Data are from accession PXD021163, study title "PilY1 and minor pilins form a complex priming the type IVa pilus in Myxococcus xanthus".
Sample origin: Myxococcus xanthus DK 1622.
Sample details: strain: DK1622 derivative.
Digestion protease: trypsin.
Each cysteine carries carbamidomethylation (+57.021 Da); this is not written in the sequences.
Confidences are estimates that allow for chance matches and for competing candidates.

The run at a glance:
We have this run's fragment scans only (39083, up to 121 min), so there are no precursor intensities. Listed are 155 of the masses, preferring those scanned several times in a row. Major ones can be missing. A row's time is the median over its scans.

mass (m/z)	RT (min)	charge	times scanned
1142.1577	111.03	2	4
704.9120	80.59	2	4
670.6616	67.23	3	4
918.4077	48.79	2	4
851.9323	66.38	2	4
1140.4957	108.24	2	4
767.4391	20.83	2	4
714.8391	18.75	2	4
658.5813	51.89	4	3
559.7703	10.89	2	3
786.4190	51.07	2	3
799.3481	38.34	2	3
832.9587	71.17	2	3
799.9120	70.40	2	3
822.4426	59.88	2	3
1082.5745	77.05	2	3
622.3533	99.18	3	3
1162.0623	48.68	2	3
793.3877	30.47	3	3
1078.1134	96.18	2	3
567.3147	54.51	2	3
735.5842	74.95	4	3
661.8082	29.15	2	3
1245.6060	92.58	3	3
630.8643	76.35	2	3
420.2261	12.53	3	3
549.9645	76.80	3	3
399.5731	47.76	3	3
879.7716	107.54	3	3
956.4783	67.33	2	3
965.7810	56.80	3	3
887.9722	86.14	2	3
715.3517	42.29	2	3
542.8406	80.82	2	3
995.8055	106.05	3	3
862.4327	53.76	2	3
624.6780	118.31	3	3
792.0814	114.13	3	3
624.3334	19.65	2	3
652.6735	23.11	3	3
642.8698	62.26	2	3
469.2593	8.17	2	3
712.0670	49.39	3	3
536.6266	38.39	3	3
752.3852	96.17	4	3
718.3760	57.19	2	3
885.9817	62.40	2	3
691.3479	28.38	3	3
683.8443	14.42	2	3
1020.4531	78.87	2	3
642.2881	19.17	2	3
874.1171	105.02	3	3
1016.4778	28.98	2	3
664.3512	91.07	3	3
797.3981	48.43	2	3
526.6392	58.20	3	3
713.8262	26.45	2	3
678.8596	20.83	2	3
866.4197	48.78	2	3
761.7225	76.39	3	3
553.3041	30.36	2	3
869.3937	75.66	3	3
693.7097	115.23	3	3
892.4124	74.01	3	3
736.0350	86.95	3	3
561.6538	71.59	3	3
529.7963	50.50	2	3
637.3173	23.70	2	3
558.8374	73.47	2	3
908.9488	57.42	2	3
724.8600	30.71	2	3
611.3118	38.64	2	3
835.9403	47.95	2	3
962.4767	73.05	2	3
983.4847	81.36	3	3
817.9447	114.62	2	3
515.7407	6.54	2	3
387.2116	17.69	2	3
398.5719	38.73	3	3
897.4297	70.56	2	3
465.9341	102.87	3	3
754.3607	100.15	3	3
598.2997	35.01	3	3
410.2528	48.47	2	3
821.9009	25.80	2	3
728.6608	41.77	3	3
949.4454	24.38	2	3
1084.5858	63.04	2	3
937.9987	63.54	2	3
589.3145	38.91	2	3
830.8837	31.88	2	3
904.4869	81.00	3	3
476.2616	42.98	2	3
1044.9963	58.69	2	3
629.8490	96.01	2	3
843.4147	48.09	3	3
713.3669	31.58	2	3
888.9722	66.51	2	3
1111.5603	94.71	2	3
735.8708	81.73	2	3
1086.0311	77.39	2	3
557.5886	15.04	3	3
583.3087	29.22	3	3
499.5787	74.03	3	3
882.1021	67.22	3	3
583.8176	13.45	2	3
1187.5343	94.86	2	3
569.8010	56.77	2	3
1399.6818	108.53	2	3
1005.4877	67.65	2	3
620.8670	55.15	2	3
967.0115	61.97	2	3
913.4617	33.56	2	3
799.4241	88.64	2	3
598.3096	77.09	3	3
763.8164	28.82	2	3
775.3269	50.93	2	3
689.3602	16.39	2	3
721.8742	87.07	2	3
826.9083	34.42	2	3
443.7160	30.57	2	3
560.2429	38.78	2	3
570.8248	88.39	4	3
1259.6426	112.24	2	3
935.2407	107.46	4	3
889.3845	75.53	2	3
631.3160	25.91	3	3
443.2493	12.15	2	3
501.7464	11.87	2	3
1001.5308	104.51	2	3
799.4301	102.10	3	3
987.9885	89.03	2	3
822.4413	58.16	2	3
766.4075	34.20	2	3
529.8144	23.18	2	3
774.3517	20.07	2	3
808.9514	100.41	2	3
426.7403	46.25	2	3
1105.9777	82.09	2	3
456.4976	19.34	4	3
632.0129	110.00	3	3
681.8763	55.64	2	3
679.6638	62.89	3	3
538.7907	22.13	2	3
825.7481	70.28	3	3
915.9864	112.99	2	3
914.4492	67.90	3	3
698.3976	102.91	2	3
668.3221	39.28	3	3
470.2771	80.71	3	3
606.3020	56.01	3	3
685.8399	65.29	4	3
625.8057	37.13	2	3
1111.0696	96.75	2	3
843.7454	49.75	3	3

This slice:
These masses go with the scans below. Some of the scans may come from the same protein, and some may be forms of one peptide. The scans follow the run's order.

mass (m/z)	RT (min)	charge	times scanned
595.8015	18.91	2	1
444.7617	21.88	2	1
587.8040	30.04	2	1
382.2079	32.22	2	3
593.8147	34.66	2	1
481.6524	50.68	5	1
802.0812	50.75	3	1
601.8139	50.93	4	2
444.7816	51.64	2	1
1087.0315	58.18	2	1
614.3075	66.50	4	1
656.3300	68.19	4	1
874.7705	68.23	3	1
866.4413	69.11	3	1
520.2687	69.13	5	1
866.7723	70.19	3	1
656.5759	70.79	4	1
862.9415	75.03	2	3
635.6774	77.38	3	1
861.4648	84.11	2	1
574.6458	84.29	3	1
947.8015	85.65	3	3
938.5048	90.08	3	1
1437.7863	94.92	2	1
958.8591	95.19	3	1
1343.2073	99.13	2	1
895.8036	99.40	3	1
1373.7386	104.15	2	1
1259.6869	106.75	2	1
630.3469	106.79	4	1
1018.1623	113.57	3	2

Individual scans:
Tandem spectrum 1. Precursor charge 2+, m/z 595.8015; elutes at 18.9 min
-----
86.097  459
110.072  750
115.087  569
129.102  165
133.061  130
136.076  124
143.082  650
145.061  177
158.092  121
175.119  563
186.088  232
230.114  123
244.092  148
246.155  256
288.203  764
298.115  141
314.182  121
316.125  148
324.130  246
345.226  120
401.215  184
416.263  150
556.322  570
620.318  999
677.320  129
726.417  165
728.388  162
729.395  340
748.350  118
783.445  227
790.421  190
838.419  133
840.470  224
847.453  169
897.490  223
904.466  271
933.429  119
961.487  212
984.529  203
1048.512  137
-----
Interpretation: AASGGGGIGM(+15.99)AVAR
Confidence: 99%
Source protein: Biotin carboxylase (mxan5595, Q1A7N2)
Peak assignments:
86.097 immonium L/I
115.087 a2
143.082 b2
145.061 int SG
158.092 y1-17
175.119 y1
230.114 b3
246.155 y2
345.226 y3
416.263 y4
556.322 y6-64
620.318 y6
783.445 y9-64
790.421 y8
840.470 y10-64
847.453 y9
897.490 y11-64
904.466 y10
961.487 y11
984.529 y12-64
1048.512 y12

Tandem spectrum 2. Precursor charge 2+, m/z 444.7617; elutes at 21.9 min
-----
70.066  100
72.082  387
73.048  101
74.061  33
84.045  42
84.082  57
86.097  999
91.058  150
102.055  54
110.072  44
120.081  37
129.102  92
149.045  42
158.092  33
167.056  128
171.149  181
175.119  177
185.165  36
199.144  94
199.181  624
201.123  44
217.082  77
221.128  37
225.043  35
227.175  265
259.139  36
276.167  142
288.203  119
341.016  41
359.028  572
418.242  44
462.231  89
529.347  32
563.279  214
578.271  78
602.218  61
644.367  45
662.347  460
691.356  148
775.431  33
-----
Interpretation: LIVTGETR
Confidence: 99%
Source protein: Biotin carboxylase (mxan5595, Q1A7N2)
Peak assignments:
72.082 immonium V
74.061 immonium T
84.045 immonium E-18
86.097 immonium L/I
102.055 immonium E
158.092 y1-17
175.119 y1
199.181 a2
201.123 int VT
227.175 b2
259.139 y2-17
276.167 y2
462.231 y4
563.279 y5
662.347 y6
775.431 y7

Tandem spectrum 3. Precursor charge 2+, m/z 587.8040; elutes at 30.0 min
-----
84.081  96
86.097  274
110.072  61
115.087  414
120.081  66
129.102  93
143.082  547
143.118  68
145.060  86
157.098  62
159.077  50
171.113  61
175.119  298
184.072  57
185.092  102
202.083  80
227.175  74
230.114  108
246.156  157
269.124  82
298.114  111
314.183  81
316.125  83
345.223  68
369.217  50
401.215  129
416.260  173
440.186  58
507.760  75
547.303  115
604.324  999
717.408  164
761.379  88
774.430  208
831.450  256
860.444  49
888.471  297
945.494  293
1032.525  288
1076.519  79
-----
Relative to scan 1, the neutral mass is about 16.00 Da lighter. The peaks in common include that scan's b2, b3, y1, y2, y3 and y4. Moved by the same mass: that scan's y6 to 604.324, y8 to 774.430, y9 to 831.450, y10 to 888.471, y11 to 945.494.
Interpretation: AASGGGGIGMAVAR
Confidence: 99%
Source protein: Biotin carboxylase (mxan5595, Q1A7N2)
Peak assignments:
86.097 immonium L/I
115.087 a2
143.082 b2
143.118 int GI-28
145.060 int SG
159.077 int AS
171.113 int GI
175.119 y1
184.072 int SGG-18
202.083 int SGG
230.114 b3
246.156 y2
269.124 b4-18
345.223 y3
416.260 y4
440.186 b7-18
507.760 y12-18^2+
547.303 y5
604.324 y6
717.408 y7
774.430 y8
831.450 y9
888.471 y10
945.494 y11
1032.525 y12

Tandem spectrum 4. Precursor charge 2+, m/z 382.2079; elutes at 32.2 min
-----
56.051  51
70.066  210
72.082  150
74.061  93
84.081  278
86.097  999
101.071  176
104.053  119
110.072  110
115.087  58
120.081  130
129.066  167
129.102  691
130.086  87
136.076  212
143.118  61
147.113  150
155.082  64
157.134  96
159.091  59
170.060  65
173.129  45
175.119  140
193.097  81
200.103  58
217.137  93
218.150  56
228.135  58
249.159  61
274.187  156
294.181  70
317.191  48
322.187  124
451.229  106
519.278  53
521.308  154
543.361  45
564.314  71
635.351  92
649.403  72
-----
Interpretation: GAALEFR
Confidence: 99%
Source protein: Biotin carboxylase (mxan5595, Q1A7N2)
Peak assignments:
86.097 immonium L/I
101.071 a2
120.081 immonium F
129.066 b2
175.119 y1
200.103 b3
322.187 y2
451.229 y3
564.314 y4
635.351 y5

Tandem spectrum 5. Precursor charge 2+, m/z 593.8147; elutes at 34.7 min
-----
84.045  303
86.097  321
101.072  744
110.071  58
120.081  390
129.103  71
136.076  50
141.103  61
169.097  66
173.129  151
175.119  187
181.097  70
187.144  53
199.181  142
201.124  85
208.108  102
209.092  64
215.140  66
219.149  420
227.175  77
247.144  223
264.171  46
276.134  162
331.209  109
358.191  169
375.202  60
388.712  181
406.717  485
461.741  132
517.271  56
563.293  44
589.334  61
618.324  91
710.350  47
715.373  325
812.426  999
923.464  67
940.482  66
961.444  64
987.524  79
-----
Interpretation: VFQPPTGEGVR
Confidence: 99%
Source protein: Biotin carboxylase (mxan5595, Q1A7N2)
Peak assignments:
84.045 immonium E-18
101.072 immonium Q
120.081 immonium F
175.119 y1
219.149 a2
247.144 b2
276.134 int FQ
331.209 y3
358.191 y7^2+
375.202 b3
406.717 y8^2+
461.741 y9-18^2+
517.271 y5
618.324 y6
710.350 b7-17
715.373 y7
812.426 y8
923.464 y9-17
940.482 y9

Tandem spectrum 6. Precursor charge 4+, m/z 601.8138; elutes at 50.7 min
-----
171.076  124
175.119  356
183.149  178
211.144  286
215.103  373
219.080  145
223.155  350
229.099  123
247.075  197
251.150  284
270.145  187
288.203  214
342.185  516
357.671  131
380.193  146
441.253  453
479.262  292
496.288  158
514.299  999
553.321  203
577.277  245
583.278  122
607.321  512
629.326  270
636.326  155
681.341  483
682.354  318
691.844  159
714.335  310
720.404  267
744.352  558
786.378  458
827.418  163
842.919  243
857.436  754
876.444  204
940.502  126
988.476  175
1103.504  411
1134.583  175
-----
Interpretation: HIEVQILGDQHGHLIHCLER
Confidence: 99%
Source protein: Biotin carboxylase (mxan5595, Q1A7N2)
Peak assignments:
175.119 y1
223.155 a2
251.150 b2
357.671 y5^2+
380.193 b3
479.262 b4
577.277 y4
607.321 b5
636.326 y10^2+
691.844 y11-17^2+
714.335 y5
720.404 b6
786.378 y13^2+
827.418 y6
842.919 y14^2+
940.502 y7
1134.583 y9

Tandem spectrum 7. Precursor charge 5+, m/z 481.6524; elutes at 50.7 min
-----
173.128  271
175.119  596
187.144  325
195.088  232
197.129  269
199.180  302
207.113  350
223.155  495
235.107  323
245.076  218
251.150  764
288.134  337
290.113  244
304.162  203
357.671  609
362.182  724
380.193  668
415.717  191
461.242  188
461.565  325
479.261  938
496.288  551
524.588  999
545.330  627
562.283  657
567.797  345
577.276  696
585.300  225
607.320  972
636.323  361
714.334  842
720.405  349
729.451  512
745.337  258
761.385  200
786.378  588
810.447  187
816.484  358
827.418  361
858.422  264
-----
Same neutral mass as scan 6, at another charge and at about the same time. The peaks in common include scan 6's b6, y1, y4, y5, y5^2+, y6, y10^2+ and y13^2+.
Interpretation: HIEVQILGDQHGHLIHCLER
Confidence: 99%
Source protein: Biotin carboxylase (mxan5595, Q1A7N2)
Peak assignments:
175.119 y1
195.088 int HG
223.155 a2
251.150 b2
304.162 y2
357.671 y5^2+
362.182 b3-18
380.193 b3
479.261 b4
524.588 y13^3+
562.283 y14^3+
567.797 y9^2+
577.276 y4
607.320 b5
636.323 y10^2+
714.334 y5
720.405 b6
786.378 y13^2+
827.418 y6

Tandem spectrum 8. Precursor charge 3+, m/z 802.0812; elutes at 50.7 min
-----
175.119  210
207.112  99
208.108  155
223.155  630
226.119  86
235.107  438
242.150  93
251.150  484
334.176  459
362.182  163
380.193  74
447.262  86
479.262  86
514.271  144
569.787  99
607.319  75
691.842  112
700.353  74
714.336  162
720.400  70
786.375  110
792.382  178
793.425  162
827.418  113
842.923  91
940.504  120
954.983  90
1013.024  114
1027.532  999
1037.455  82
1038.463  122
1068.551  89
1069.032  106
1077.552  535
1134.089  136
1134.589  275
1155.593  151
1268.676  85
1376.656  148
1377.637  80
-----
Same neutral mass as scan 7, at another charge and at about the same time. Shared peaks include that scan's b3, b4, b5, b6, y1, y5, y6 and y13^2+.
Interpretation: HIEVQILGDQHGHLIHCLER
Confidence: 99%
Source protein: Biotin carboxylase (mxan5595, Q1A7N2)
Peak assignments:
175.119 y1
223.155 a2
242.150 int QI
251.150 b2
362.182 b3-18
380.193 b3
479.262 b4
607.319 b5
691.842 y11-17^2+
700.353 y11^2+
714.336 y5
720.400 b6
786.375 y13^2+
827.418 y6
842.923 y14^2+
940.504 y7
954.983 y16-17^2+
1013.024 y17^2+
1068.551 y18-18^2+
1069.032 y18-17^2+
1077.552 y8
1134.089 y19^2+
1134.589 y9

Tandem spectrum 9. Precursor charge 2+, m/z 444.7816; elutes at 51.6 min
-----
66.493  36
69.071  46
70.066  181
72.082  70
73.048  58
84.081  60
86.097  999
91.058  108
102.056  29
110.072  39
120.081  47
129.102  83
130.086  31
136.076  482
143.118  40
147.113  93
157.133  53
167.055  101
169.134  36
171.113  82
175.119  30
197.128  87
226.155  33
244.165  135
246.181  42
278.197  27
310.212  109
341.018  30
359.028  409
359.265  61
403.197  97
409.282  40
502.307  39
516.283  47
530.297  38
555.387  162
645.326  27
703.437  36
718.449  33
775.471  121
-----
Interpretation: IGYPVLVK
Confidence: 99%
Source protein: Biotin carboxylase (mxan5595, Q1A7N2)
Peak assignments:
70.066 immonium P
72.082 immonium V
84.081 immonium K-17
86.097 immonium L/I
129.102 y1-18
130.086 y1-17
136.076 immonium Y
143.118 a2
147.113 y1
169.134 int PV-28
171.113 b2
197.128 int PV
246.181 y2
278.197 y5^2+
310.212 int PVL
359.265 y3
409.282 int PVLV
530.297 b5
555.387 y5
718.449 y6
775.471 y7

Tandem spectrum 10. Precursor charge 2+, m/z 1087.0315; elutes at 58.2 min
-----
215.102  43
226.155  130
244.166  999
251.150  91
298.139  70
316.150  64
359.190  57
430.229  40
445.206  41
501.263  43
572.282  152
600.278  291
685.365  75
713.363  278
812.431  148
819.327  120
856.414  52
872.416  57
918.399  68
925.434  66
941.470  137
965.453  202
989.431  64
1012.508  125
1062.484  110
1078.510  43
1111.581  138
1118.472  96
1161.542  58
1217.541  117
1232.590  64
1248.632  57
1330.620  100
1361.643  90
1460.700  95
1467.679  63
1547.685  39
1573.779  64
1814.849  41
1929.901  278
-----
Interpretation: DVTFHLVEAVHSSSYAADPK
Confidence: 99%
Source protein: UPF0173 metal-dependent hydrolase MXAN_1394 (MXAN_1394, Q1DCH2)
Peak assignments:
215.102 b2
226.155 y2-18
244.166 y2
251.150 int HL
298.139 b3-18
316.150 b3
359.190 y3
430.229 y4
445.206 b4-18
501.263 y5
572.282 y11-18^2+
600.278 b5
685.365 a6
713.363 b6
812.431 b7
872.416 b16^2+
925.434 y9
941.470 b8
965.453 b18^2+
1012.508 b9
1062.484 y10
1078.510 parent-17^2+
1111.581 b10
1161.542 y11
1232.590 y12
1248.632 b11
1361.643 y13
1460.700 y14
1573.779 y15
1814.849 b17
1929.901 b18

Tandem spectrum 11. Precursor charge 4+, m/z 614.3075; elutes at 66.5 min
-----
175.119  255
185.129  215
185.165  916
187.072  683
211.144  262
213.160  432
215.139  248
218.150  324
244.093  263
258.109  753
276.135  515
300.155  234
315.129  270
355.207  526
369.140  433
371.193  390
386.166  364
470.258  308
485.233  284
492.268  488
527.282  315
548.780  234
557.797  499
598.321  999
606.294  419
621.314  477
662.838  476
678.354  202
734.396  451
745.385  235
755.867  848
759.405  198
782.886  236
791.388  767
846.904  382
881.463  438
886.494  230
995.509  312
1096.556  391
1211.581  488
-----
Interpretation: IVQDAAFQAGELDTNFLEHHAK
Confidence: 99%
Source protein: Biotin carboxylase (mxan5595, Q1A7N2)
Peak assignments:
185.165 a2
187.072 int DA
213.160 b2
218.150 y2
244.093 int QD
258.109 int DAA
276.135 int FQ
300.155 int GEL
315.129 int QDA
355.207 y3
371.193 int AGEL
386.166 int QDAA
492.268 y4
527.282 b5
548.780 y9^2+
598.321 b6
606.294 y10^2+
621.314 y5
662.838 y11^2+
734.396 y6
745.385 b7
755.867 y13^2+
791.388 y14^2+
846.904 y15-17^2+
881.463 y7
995.509 y8
1096.556 y9
1211.581 y10

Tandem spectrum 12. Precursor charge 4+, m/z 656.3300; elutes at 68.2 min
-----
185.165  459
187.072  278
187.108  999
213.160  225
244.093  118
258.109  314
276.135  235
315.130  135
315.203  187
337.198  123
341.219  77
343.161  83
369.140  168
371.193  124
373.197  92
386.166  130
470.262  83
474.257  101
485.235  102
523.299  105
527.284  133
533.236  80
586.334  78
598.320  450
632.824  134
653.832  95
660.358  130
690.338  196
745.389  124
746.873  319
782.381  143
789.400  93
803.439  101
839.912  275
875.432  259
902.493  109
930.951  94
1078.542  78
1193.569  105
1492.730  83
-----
Compared with scan 11, this peptide measures about 168.09 Da heavier. The peaks in common include scan 11's b2, b5, b6 and b7. Shifted by that mass, divided by the ion's charge: that scan's y3 to 523.299 (y5 here), y4 to 660.358 (y6 here), y5 to 789.400 (y7 here), y6 to 902.493 (y8 here), y9^2+ to 632.824 (y11^2+ here).
Interpretation: IVQDAAFQAGELDTNFLEHHAKPA
Confidence: 99%
Source protein: Biotin carboxylase (mxan5595, Q1A7N2)
Peak assignments:
185.165 a2
187.072 int DA
187.108 y2
213.160 b2
244.093 int QD
258.109 int DAA
276.135 int FQ
315.130 int QDA
315.203 y3
337.198 int HAK
341.219 b3
343.161 int VQD
371.193 int AGEL
386.166 int QDAA
474.257 int HHAK
523.299 y5
527.284 b5
598.320 b6
632.824 y11^2+
660.358 y6
690.338 y12^2+
745.389 b7
789.400 y7
839.912 y15^2+
875.432 y16^2+
902.493 y8
930.951 y17-17^2+

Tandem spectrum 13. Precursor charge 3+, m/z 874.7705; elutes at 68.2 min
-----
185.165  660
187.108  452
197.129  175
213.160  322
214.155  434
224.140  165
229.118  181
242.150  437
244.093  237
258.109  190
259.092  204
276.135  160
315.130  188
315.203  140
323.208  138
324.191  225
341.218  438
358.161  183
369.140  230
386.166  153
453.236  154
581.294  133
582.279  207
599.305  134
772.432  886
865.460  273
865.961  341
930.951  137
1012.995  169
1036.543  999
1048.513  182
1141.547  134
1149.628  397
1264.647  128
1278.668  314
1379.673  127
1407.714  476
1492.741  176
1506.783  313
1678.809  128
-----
The same neutral mass as scan 12, at another charge and at about the same time. Recurring here: scan 12's b2, b3, y2 and y3.
Interpretation: IVQDAAFQAGELDTNFLEHHAKPA
Confidence: 90%
Source protein: Biotin carboxylase (mxan5595, Q1A7N2)
Peak assignments:
185.165 a2
187.108 y2
213.160 b2
258.109 int DAA
315.130 int QDA
315.203 y3
323.208 b3-18
324.191 b3-17
341.218 b3
358.161 int ELD
386.166 int QDAA
581.294 b6-17
930.951 y17-17^2+
1012.995 y18^2+
1048.513 y19^2+
1141.547 y21^2+
1264.647 y11
1379.673 y12
1678.809 y15
Looks chimeric with: QLVEELYTPNLTATR (2+), giving b2 242.150, b5 599.305, y7 772.432, y9 1036.543, y10 1149.628, y11 1278.668, y12 1407.714, y13 1506.783

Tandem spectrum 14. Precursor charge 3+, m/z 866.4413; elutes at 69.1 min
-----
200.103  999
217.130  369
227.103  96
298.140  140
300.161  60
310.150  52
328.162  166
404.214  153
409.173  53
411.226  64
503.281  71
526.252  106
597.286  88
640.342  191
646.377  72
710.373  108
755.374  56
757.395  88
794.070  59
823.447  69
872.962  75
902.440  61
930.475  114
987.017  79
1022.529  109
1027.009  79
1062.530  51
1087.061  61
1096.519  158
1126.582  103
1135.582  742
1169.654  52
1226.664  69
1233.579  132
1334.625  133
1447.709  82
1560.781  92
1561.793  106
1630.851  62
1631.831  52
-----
Interpretation: GAAQPEALDAILLTHGHFDHVGEAK
Confidence: 99%
Source protein: UPF0173 metal-dependent hydrolase MXAN_1394 (MXAN_1394, Q1DCH2)
Peak assignments:
200.103 b3
227.103 int PE
298.140 int PEA
310.150 b4-18
328.162 b4
404.214 y4
411.226 int PEAL
503.281 y5
526.252 int PEALD
597.286 int PEALDA
640.342 y6
755.374 y7
872.962 y16^2+
902.440 y8
930.475 y17^2+
987.017 y18^2+
1022.529 y19^2+
1087.061 y20^2+
1096.519 y10
1126.582 y21-18^2+
1135.582 y21^2+
1233.579 y11
1334.625 y12
1447.709 y13
1560.781 y14
1561.793 y14 M+1

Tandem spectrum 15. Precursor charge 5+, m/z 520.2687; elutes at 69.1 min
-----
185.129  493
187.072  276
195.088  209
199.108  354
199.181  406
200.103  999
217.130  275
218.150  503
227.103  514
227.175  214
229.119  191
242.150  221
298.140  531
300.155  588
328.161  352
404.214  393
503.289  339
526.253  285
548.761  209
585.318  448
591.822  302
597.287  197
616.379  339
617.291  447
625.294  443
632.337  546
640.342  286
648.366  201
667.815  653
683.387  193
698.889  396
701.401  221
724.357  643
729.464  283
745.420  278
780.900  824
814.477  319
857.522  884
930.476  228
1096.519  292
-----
Same neutral mass as scan 14, at another charge and at about the same time. Shared peaks include that scan's b3, b4, y4, y6, y10 and y17^2+.
Interpretation: GAAQPEALDAILLTHGHFDHVGEAK
Confidence: 99%
Source protein: UPF0173 metal-dependent hydrolase MXAN_1394 (MXAN_1394, Q1DCH2)
Peak assignments:
185.129 int AL
187.072 int DA
195.088 int HG
199.108 int PE-28
199.181 int IL-28
200.103 b3
218.150 y2
227.103 int PE
227.175 int IL
229.119 int LD
298.140 int PEA
300.155 int ALD
328.161 b4
404.214 y4
526.253 int PEALD
548.761 y10^2+
597.287 int PEALDA
617.291 y11^2+
625.294 b7
640.342 y6
667.815 y12^2+
724.357 y13^2+
780.900 y14^2+
930.476 y17^2+
1096.519 y10

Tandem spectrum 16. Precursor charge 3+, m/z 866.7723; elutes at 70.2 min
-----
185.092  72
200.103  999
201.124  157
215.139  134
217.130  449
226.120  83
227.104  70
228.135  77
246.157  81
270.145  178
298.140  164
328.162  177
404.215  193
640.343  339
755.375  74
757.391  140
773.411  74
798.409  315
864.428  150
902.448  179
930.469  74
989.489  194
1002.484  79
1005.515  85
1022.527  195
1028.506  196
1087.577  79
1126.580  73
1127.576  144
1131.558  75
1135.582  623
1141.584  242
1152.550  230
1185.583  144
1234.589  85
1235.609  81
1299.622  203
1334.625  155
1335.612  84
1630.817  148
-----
Interpretation: GAAQPEALDAILLTHGHFDHVGEAK selected as M+1
Confidence: 85%
Source protein: UPF0173 metal-dependent hydrolase MXAN_1394 (MXAN_1394, Q1DCH2)
Peak assignments:
200.103 b3
201.124 y2-17
215.139 int LT
226.120 int QP
227.104 int PE
298.140 int PEA
328.162 b4
404.215 y4
640.343 y6
755.375 y7
930.469 y17^2+
1022.527 y19^2+
1126.580 y21-18^2+
1135.582 y21^2+
1334.625 y12

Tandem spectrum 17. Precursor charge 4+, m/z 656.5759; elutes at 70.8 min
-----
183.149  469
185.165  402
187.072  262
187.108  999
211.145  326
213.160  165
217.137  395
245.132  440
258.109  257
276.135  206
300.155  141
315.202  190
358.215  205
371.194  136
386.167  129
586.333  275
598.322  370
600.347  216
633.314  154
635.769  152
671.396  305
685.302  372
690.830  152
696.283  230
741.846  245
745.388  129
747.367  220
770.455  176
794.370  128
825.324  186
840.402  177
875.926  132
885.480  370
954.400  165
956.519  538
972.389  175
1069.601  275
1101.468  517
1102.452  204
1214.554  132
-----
Against scan 12, this peptide measures about 0.98 Da heavier. Recurring here: scan 12's b2, b6, b7, y2 and y3. Moved by the same mass, divided by the ion's charge: scan 12's y11^2+ to 633.314, y12^2+ to 690.830, y15^2+ to 840.402, y16^2+ to 875.926.
Interpretation: IVQDAAFQAGELDTN(+0.98)FLEHHAKPA
Confidence: 75%
Source protein: Biotin carboxylase (mxan5595, Q1A7N2), if the peptide is right
Peak assignments:
185.165 a2
187.108 y2
213.160 b2
258.109 int DAA
300.155 int GEL
315.202 y3
371.194 int AGEL
386.167 int QDAA
598.322 b6
633.314 y11^2+
690.830 y12^2+
745.388 b7
747.367 y13^2+
840.402 y15^2+
875.926 y16^2+

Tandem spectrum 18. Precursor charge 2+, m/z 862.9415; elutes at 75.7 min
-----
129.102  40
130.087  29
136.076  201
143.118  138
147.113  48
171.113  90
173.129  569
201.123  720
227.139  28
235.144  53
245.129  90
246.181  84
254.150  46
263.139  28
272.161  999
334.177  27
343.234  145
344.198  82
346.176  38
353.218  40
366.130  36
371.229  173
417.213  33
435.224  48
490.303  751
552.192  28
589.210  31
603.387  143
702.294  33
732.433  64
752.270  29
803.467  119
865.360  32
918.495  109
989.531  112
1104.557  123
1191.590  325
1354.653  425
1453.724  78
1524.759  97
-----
Interpretation: TVAVYSDADAELPFVK
Confidence: 99%
Source protein: Biotin carboxylase (mxan5595, Q1A7N2)
Peak assignments:
129.102 y1-18
130.087 y1-17
136.076 immonium Y
143.118 int VA-28
147.113 y1
171.113 int VA
173.129 a2
201.123 b2
235.144 int VY-28
245.129 int PF
246.181 y2
254.150 b3-18
263.139 int VY
272.161 b3
334.177 int AVY
343.234 a4
344.198 int PFV
353.218 b4-18
366.130 int YSD
371.229 b4
490.303 y4
603.387 y5
732.433 y6
803.467 y7
918.495 y8
989.531 y9
1104.557 y10
1191.590 y11
1354.653 y12
1453.724 y13
1524.759 y14

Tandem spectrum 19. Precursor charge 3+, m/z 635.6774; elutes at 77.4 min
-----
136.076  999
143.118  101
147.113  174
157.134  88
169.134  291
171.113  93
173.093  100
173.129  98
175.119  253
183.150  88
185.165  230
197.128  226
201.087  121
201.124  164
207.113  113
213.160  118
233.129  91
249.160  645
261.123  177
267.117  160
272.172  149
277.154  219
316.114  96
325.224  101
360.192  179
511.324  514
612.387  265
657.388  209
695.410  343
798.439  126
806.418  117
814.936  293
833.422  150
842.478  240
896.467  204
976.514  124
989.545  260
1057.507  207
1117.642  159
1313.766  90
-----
Interpretation: IYAEDPVKFFPSPGPLK
Confidence: 99%
Source protein: Biotin carboxylase (mxan5595, Q1A7N2)
Peak assignments:
136.076 immonium Y
147.113 y1
169.134 int PV-28
173.093 int AE-28
197.128 int PV
201.087 int AE
249.160 a2
277.154 b2
316.114 int AED
325.224 int PVK
511.324 y5
657.388 y12^2+
695.410 y7
806.418 y15-17^2+
814.936 y15^2+
842.478 y8
896.467 y16^2+
989.545 y9
1117.642 y10
1313.766 y12

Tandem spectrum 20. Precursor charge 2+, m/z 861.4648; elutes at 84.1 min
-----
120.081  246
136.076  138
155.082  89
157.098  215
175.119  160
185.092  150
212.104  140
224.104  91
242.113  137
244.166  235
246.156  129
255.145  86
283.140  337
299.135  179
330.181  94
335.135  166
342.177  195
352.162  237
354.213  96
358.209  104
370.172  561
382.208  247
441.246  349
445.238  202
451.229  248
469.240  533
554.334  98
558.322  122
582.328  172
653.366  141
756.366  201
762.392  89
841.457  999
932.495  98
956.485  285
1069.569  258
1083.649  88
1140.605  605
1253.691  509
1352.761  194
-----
Interpretation: SPGGAVIAIDPWLSNPK
Confidence: 99%
Source protein: UPF0173 metal-dependent hydrolase MXAN_1394 (MXAN_1394, Q1DCH2)
Peak assignments:
155.082 int PG
157.098 a2
185.092 b2
212.104 int NP
224.104 b3-18
242.113 b3
244.166 y2
283.140 int PGGA
299.135 b4
342.177 a5
352.162 b5-18
358.209 y3
370.172 b5
382.208 int PGGAV
441.246 a6
445.238 y4
451.229 b6-18
469.240 b6
558.322 y5
582.328 b7
653.366 b8
841.457 y7
956.485 y8
1069.569 y9
1140.605 y10
1253.691 y11
1352.761 y12

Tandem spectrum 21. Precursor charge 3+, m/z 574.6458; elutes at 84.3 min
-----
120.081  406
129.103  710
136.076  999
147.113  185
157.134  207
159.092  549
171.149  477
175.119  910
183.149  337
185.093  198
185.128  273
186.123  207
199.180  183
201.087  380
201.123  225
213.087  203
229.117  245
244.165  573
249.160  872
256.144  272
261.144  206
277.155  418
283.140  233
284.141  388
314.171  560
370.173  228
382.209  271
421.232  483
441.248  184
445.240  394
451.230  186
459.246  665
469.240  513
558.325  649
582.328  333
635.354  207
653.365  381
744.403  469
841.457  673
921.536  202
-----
Same neutral mass as scan 20, at another charge and at about the same time. Recurring here: scan 20's b5, b6, b7, b8, y2, y4, y5 and y7.
Interpretation: SPGGAVIAIDPWLSNPK
Confidence: 99%
Source protein: UPF0173 metal-dependent hydrolase MXAN_1394 (MXAN_1394, Q1DCH2)
Peak assignments:
129.103 y1-18
147.113 y1
159.092 immonium W
185.093 b2
244.165 y2
283.140 int PGGA
370.173 b5
382.209 int PGGAV
421.232 y7^2+
441.248 a6
445.240 y4
451.230 b6-18
469.240 b6
558.325 y5
582.328 b7
635.354 b8-18
653.365 b8
744.403 y6
841.457 y7

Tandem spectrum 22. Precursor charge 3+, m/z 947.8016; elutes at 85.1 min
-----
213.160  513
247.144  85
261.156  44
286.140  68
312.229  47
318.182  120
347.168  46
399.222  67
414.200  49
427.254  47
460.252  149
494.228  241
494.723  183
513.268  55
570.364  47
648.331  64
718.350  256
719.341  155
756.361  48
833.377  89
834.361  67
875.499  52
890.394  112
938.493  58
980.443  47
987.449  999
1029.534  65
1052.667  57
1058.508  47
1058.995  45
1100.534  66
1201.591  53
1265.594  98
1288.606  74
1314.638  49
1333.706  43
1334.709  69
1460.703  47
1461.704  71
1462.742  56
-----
Interpretation: unidentified
A peptide near this m/z would explain some peaks: VLVDANLGWFHQTASTLPGDGSNLGDR (3+), giving b2 213.160, b3 312.229, y3 347.168, b4 427.254, y4 460.252, y7 718.350, y8 833.377, y9 890.394, y10 987.449, y11 1100.534, y13 1288.606, y15 1460.703

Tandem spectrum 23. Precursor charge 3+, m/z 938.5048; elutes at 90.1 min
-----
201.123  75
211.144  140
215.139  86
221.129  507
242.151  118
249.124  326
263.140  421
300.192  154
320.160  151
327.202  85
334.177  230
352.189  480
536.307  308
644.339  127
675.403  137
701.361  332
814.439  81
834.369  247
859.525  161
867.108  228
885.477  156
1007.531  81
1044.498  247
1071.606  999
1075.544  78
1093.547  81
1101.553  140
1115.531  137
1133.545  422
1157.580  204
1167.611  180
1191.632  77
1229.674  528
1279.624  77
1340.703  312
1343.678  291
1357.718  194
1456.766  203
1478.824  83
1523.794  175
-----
Interpretation: SVIPMHYGTFPLLQGTPDALTGELKK
Confidence: 90%
Source protein: UPF0173 metal-dependent hydrolase MXAN_1394 (MXAN_1394, Q1DCH2)
Peak assignments:
211.144 int IP
215.139 int LT
242.151 int LQ
300.192 b3
536.307 y10^2+
675.403 y6
859.525 y8
1071.606 y10
1115.531 b10-18
1133.545 b10
1229.674 y12
1340.703 y13-17
1343.678 b12
1456.766 b13
Looks chimeric with: TFAFADGLSHGEYEGMSEALGPDWVK (3+), giving b2 249.124, b3 320.160, y5 644.339, y6 701.361, y8 885.477, y10 1101.553

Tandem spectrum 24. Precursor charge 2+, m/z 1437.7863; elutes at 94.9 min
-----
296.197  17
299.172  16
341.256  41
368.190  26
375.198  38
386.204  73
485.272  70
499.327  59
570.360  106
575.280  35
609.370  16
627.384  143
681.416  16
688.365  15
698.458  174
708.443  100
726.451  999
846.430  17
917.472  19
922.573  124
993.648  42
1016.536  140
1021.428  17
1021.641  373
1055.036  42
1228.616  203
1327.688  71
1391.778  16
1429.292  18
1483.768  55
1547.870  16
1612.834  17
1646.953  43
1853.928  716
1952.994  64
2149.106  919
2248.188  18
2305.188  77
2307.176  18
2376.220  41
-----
Interpretation: KLVSAAGVPVVPGSEGVVPDVASALAEAER
Confidence: 99%
Source protein: Biotin carboxylase (mxan5595, Q1A7N2)
Peak assignments:
296.197 int VPV
299.172 int AAGV
341.256 b3
375.198 y3
499.327 b5
570.360 b6
575.280 y5
609.370 b7-18
627.384 b7
688.365 y6
698.458 a8
708.443 b8-18
726.451 b8
846.430 y8
917.472 y9
922.573 b10
993.648 a11
1016.536 y10
1021.641 b11
1228.616 y12
1327.688 y13
1391.778 b15
1483.768 y15
1547.870 b17
1612.834 y16
1646.953 b18
1853.928 y19
1952.994 y20
2149.106 y22
2248.188 y23
2305.188 y24
2376.220 y25

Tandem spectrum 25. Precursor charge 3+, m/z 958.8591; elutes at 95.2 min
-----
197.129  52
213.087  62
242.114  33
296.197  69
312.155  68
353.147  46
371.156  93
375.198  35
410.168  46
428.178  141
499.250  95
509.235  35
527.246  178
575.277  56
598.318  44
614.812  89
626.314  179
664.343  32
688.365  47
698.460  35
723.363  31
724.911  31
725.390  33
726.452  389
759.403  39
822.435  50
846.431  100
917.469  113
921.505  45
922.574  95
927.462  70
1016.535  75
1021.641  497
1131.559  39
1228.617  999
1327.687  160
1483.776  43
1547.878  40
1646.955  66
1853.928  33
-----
The same neutral mass as scan 24, in a different charge state and at about the same time. Recurring here: scan 24's y6, y8, y9, y10, y12, y13, y15 and y19.
Interpretation: KLVSAAGVPVVPGSEGVVPDVASALAEAER
Confidence: 99%
Source protein: Biotin carboxylase (mxan5595, Q1A7N2)
Peak assignments:
197.129 int VP
213.087 int PD
242.114 int PGS
296.197 int VPV
312.155 int VPD
371.156 int PGSE
375.198 y3
428.178 int PGSEG
527.246 int PGSEGV
575.277 y5
614.812 y12^2+
664.343 y13^2+
688.365 y6
698.460 a8
724.911 b16^2+
726.452 b8
759.403 y7
846.431 y8
917.469 y9
921.505 b20-17^2+
922.574 b10
927.462 y19^2+
1016.535 y10
1021.641 b11
1131.559 y11
1228.617 y12
1327.687 y13
1483.776 y15
1547.878 b17
1646.955 b18
1853.928 y19

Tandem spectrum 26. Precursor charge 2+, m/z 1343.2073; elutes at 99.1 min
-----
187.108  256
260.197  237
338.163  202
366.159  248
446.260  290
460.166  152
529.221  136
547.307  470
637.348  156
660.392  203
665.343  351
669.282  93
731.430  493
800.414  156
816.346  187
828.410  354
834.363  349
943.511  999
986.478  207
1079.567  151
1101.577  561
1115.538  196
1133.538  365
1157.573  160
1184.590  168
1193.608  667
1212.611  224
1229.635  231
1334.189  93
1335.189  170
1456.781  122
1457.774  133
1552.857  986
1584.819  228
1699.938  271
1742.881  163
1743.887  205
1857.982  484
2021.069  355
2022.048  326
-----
Compared with scan 23, this peptide measures about 128.09 Da lighter. Recurring here: that scan's b10 and b13. Moved by the same mass: scan 23's y6 to 547.307 (y5 here), y8 to 731.430 (y7 here), y10 to 943.511 (y9 here), y12 to 1101.577 (y11 here).
Interpretation: SVIPMHYGTFPLLQGTPDALTGELK
Confidence: 99%
Source protein: UPF0173 metal-dependent hydrolase MXAN_1394 (MXAN_1394, Q1DCH2)
Peak assignments:
187.108 b2
260.197 y2
366.159 int PMH
446.260 y4
529.221 int PMHY
547.307 y5
637.348 a6
660.392 y6
665.343 b6
731.430 y7
800.414 a7
828.410 b7
943.511 y9
986.478 b9
1079.567 y20^2+
1101.577 y11
1115.538 b10-18
1133.538 b10
1184.590 y22-18^2+
1193.608 y22^2+
1229.635 y12
1334.189 parent-18^2+
1456.781 b13
1457.774 b13 M+1
1552.857 y15
1584.819 b14
1699.938 y16
1742.881 b16
1743.887 b16 M+1
1857.982 y18
2021.069 y19

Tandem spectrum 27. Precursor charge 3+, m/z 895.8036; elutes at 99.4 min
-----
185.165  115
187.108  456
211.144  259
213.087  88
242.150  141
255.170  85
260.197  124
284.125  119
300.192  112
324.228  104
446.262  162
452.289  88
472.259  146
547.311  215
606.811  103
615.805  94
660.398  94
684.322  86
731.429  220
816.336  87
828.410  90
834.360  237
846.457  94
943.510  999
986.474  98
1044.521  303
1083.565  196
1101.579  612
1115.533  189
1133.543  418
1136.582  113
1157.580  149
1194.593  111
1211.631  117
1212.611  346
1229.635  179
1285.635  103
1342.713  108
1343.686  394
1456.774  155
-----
Same neutral mass as scan 26, at another charge and at about the same time. The peaks in common include that scan's y2, y4, y5, y6, y7, y9, y11 and y12.
Interpretation: SVIPMHYGTFPLLQGTPDALTGELK
Confidence: 99%
Source protein: UPF0173 metal-dependent hydrolase MXAN_1394 (MXAN_1394, Q1DCH2)
Peak assignments:
187.108 b2
211.144 int IP
213.087 int PD
242.150 int LQ
260.197 y2
284.125 int PDA
300.192 b3
324.228 int PLL
446.262 y4
452.289 int PLLQ
472.259 y9^2+
547.311 y5
606.811 y12-17^2+
615.805 b11^2+
660.398 y6
731.429 y7
828.410 b7
846.457 y8
943.510 y9
986.474 b9
1083.565 y11-18
1101.579 y11
1115.533 b10-18
1133.543 b10
1136.582 y21-17^2+
1211.631 y12-18
1229.635 y12
1342.713 y13
1343.686 b12
1456.774 b13

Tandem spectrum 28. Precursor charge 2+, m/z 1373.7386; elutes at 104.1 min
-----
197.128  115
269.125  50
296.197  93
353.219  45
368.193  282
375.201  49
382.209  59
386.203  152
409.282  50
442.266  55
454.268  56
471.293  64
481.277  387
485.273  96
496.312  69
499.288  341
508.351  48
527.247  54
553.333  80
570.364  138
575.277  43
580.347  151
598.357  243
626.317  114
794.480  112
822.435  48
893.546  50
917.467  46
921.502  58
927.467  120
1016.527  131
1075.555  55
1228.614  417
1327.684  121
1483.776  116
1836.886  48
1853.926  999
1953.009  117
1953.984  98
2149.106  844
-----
Relative to scan 25, this peptide measures about 128.09 Da lighter. The peaks in common include scan 25's y5, y9, y10, y12, y13, y15, y19 and y19^2+. Shifted by that mass: scan 25's b8 to 598.357 (b7 here), b10 to 794.480 (b9 here), b11 to 893.546 (b10 here).
Interpretation: LVSAAGVPVVPGSEGVVPDVASALAEAER
Confidence: 90%
Source protein: Biotin carboxylase (mxan5595, Q1A7N2)
Peak assignments:
197.128 int VP
296.197 int VPV
353.219 b4-18
375.201 y3
442.266 b5
471.293 a6
481.277 b6-18
499.288 b6
527.247 int PGSEGV
570.364 a7
575.277 y5
580.347 b7-18
598.357 b7
794.480 b9
893.546 b10
917.467 y9
927.467 y19^2+
1016.527 y10
1228.614 y12
1327.684 y13
1483.776 y15
1836.886 y19-17
1853.926 y19
1953.009 y20
2149.106 y22

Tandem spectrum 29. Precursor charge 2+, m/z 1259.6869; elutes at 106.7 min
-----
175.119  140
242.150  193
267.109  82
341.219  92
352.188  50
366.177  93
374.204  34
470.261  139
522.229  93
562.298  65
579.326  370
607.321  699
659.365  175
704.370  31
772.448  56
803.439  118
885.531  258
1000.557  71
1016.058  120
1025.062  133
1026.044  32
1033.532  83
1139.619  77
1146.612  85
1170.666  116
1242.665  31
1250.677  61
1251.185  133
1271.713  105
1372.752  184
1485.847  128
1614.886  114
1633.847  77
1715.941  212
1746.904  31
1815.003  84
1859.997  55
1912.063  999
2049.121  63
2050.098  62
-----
Interpretation: LQVEHPVTELTTGLDLIGWQLR
Confidence: 99%
Source protein: Biotin carboxylase (mxan5595, Q1A7N2)
Peak assignments:
175.119 y1
242.150 b2
267.109 int EH
341.219 b3
366.177 int VEH
470.261 b4
579.326 a5
607.321 b5
659.365 y5
704.370 b6
772.448 y6
803.439 b7
885.531 y7
1000.557 y8
1016.058 y18-18^2+
1025.062 y18^2+
1033.532 b9
1146.612 b10
1170.666 y10
1250.677 parent-18^2+
1251.185 parent-17^2+
1271.713 y11
1372.752 y12
1485.847 y13
1614.886 y14
1633.847 b15
1715.941 y15
1815.003 y16
1912.063 y17
2049.121 y18

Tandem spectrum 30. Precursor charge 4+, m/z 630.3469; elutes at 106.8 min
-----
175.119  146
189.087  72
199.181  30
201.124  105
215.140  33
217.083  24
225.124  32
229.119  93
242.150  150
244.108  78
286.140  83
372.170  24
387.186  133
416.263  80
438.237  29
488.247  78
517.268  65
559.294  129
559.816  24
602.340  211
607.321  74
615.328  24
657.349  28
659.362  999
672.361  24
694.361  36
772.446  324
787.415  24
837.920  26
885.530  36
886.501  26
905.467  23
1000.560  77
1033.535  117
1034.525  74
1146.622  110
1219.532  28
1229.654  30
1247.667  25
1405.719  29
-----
Same neutral mass as scan 29, at another charge and at about the same time. The peaks in common include that scan's b5, b9, b10, y1, y5, y6, y7 and y8.
Interpretation: LQVEHPVTELTTGLDLIGWQLR
Confidence: 99%
Source protein: Biotin carboxylase (mxan5595, Q1A7N2)
Peak assignments:
175.119 y1
201.124 int VT
215.140 int LT
225.124 b2-17
229.119 int VE
242.150 b2
244.108 int GW
286.140 int GLD
372.170 int GWQ
387.186 int TGLD
416.263 y3
517.268 b9^2+
602.340 y4
607.321 b5
615.328 b11-18^2+
659.362 y5
694.361 b13-18^2+
772.446 y6
885.530 y7
1000.560 y8
1033.535 b9
1146.622 b10
1229.654 b11-18
1247.667 b11
1405.719 b13

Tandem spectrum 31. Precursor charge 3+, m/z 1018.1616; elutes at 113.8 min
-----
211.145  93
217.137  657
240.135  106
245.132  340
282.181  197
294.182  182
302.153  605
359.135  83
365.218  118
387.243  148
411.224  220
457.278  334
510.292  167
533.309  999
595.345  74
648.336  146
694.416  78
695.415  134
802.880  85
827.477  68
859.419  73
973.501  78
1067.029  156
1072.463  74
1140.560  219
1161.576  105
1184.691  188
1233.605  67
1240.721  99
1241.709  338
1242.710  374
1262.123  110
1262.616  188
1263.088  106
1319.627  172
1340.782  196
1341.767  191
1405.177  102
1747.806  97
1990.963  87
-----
Interpretation: MLGLDGWFSTNILGNRDGEVLDDPAAFK selected as M+1
Confidence: 90%
Source protein: Myo-inositol-1-phosphate synthase (MXAN_0452, Q1DF51)
Peak assignments:
217.137 a2
240.135 int PAA
245.132 b2
294.182 y2
302.153 b3
359.135 int DGW
365.218 y3
533.309 y5
648.336 y6
859.419 y8-17
1161.576 y11
Looks chimeric with: LAPLAEVVGPLFGAQIPAAAK (2+), giving b3 282.181, y5 457.278, b6 595.345, b7 694.416

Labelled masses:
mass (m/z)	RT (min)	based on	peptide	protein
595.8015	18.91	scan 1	AASGGGGIGM(+15.99)AVAR	Biotin carboxylase (Q1A7N2)
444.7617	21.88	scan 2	LIVTGETR	Biotin carboxylase (Q1A7N2)
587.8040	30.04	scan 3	AASGGGGIGMAVAR	Biotin carboxylase (Q1A7N2)
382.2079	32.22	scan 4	GAALEFR	Biotin carboxylase (Q1A7N2)
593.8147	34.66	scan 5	VFQPPTGEGVR	Biotin carboxylase (Q1A7N2)
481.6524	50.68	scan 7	HIEVQILGDQHGHLIHCLER	Biotin carboxylase (Q1A7N2)
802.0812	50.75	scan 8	HIEVQILGDQHGHLIHCLER	Biotin carboxylase (Q1A7N2)
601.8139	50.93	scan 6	HIEVQILGDQHGHLIHCLER	Biotin carboxylase (Q1A7N2)
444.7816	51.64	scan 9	IGYPVLVK	Biotin carboxylase (Q1A7N2)
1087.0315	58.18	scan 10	DVTFHLVEAVHSSSYAADPK	MXAN_1394
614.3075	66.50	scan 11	IVQDAAFQAGELDTNFLEHHAK	Biotin carboxylase (Q1A7N2)
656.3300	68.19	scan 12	IVQDAAFQAGELDTNFLEHHAKPA	Biotin carboxylase (Q1A7N2)
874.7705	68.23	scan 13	IVQDAAFQAGELDTNFLEHHAKPA	Biotin carboxylase (Q1A7N2)
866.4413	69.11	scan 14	GAAQPEALDAILLTHGHFDHVGEAK	MXAN_1394
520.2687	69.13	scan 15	GAAQPEALDAILLTHGHFDHVGEAK	MXAN_1394
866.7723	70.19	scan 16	GAAQPEALDAILLTHGHFDHVGEAK selected as M+1	MXAN_1394
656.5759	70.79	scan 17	IVQDAAFQAGELDTN(+0.98)FLEHHAKPA (uncertain)	Biotin carboxylase (Q1A7N2), if the peptide is right
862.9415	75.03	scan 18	TVAVYSDADAELPFVK	Biotin carboxylase (Q1A7N2)
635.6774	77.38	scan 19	IYAEDPVKFFPSPGPLK	Biotin carboxylase (Q1A7N2)
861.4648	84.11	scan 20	SPGGAVIAIDPWLSNPK	MXAN_1394
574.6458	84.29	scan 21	SPGGAVIAIDPWLSNPK	MXAN_1394
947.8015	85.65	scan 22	unknown	-
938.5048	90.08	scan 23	SVIPMHYGTFPLLQGTPDALTGELKK	MXAN_1394
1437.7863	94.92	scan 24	KLVSAAGVPVVPGSEGVVPDVASALAEAER	Biotin carboxylase (Q1A7N2)
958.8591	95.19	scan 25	KLVSAAGVPVVPGSEGVVPDVASALAEAER	Biotin carboxylase (Q1A7N2)
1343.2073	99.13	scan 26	SVIPMHYGTFPLLQGTPDALTGELK	MXAN_1394
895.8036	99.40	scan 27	SVIPMHYGTFPLLQGTPDALTGELK	MXAN_1394
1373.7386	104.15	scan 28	LVSAAGVPVVPGSEGVVPDVASALAEAER	Biotin carboxylase (Q1A7N2)
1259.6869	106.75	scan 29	LQVEHPVTELTTGLDLIGWQLR	Biotin carboxylase (Q1A7N2)
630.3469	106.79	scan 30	LQVEHPVTELTTGLDLIGWQLR	Biotin carboxylase (Q1A7N2)
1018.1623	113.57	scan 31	MLGLDGWFSTNILGNRDGEVLDDPAAFK selected as M+1	Myo-inositol-1-phosphate synthase (Q1DF51)

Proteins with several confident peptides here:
- Scans 1, 2, 3, 4, 5, 6, 7, 8, 9, 11, 12, 13, 18, 19, 24, 25, 28, 29 and 30: 13 peptides of Biotin carboxylase (mxan5595, Q1A7N2). These scans cover residues 50-65, 143-194, 230-249, 318-339, 357-391, 413-420 and 449-472 of its 472 residues. Scan 17 may belong here too.
- Scans 10, 14, 15, 16, 20, 21, 23, 26 and 27: 5 peptides of UPF0173 metal-dependent hydrolase MXAN_1394 (MXAN_1394, Q1DCH2). These scans cover residues 61-77, 81-105, 145-164 and 236-261 of its 279 residues.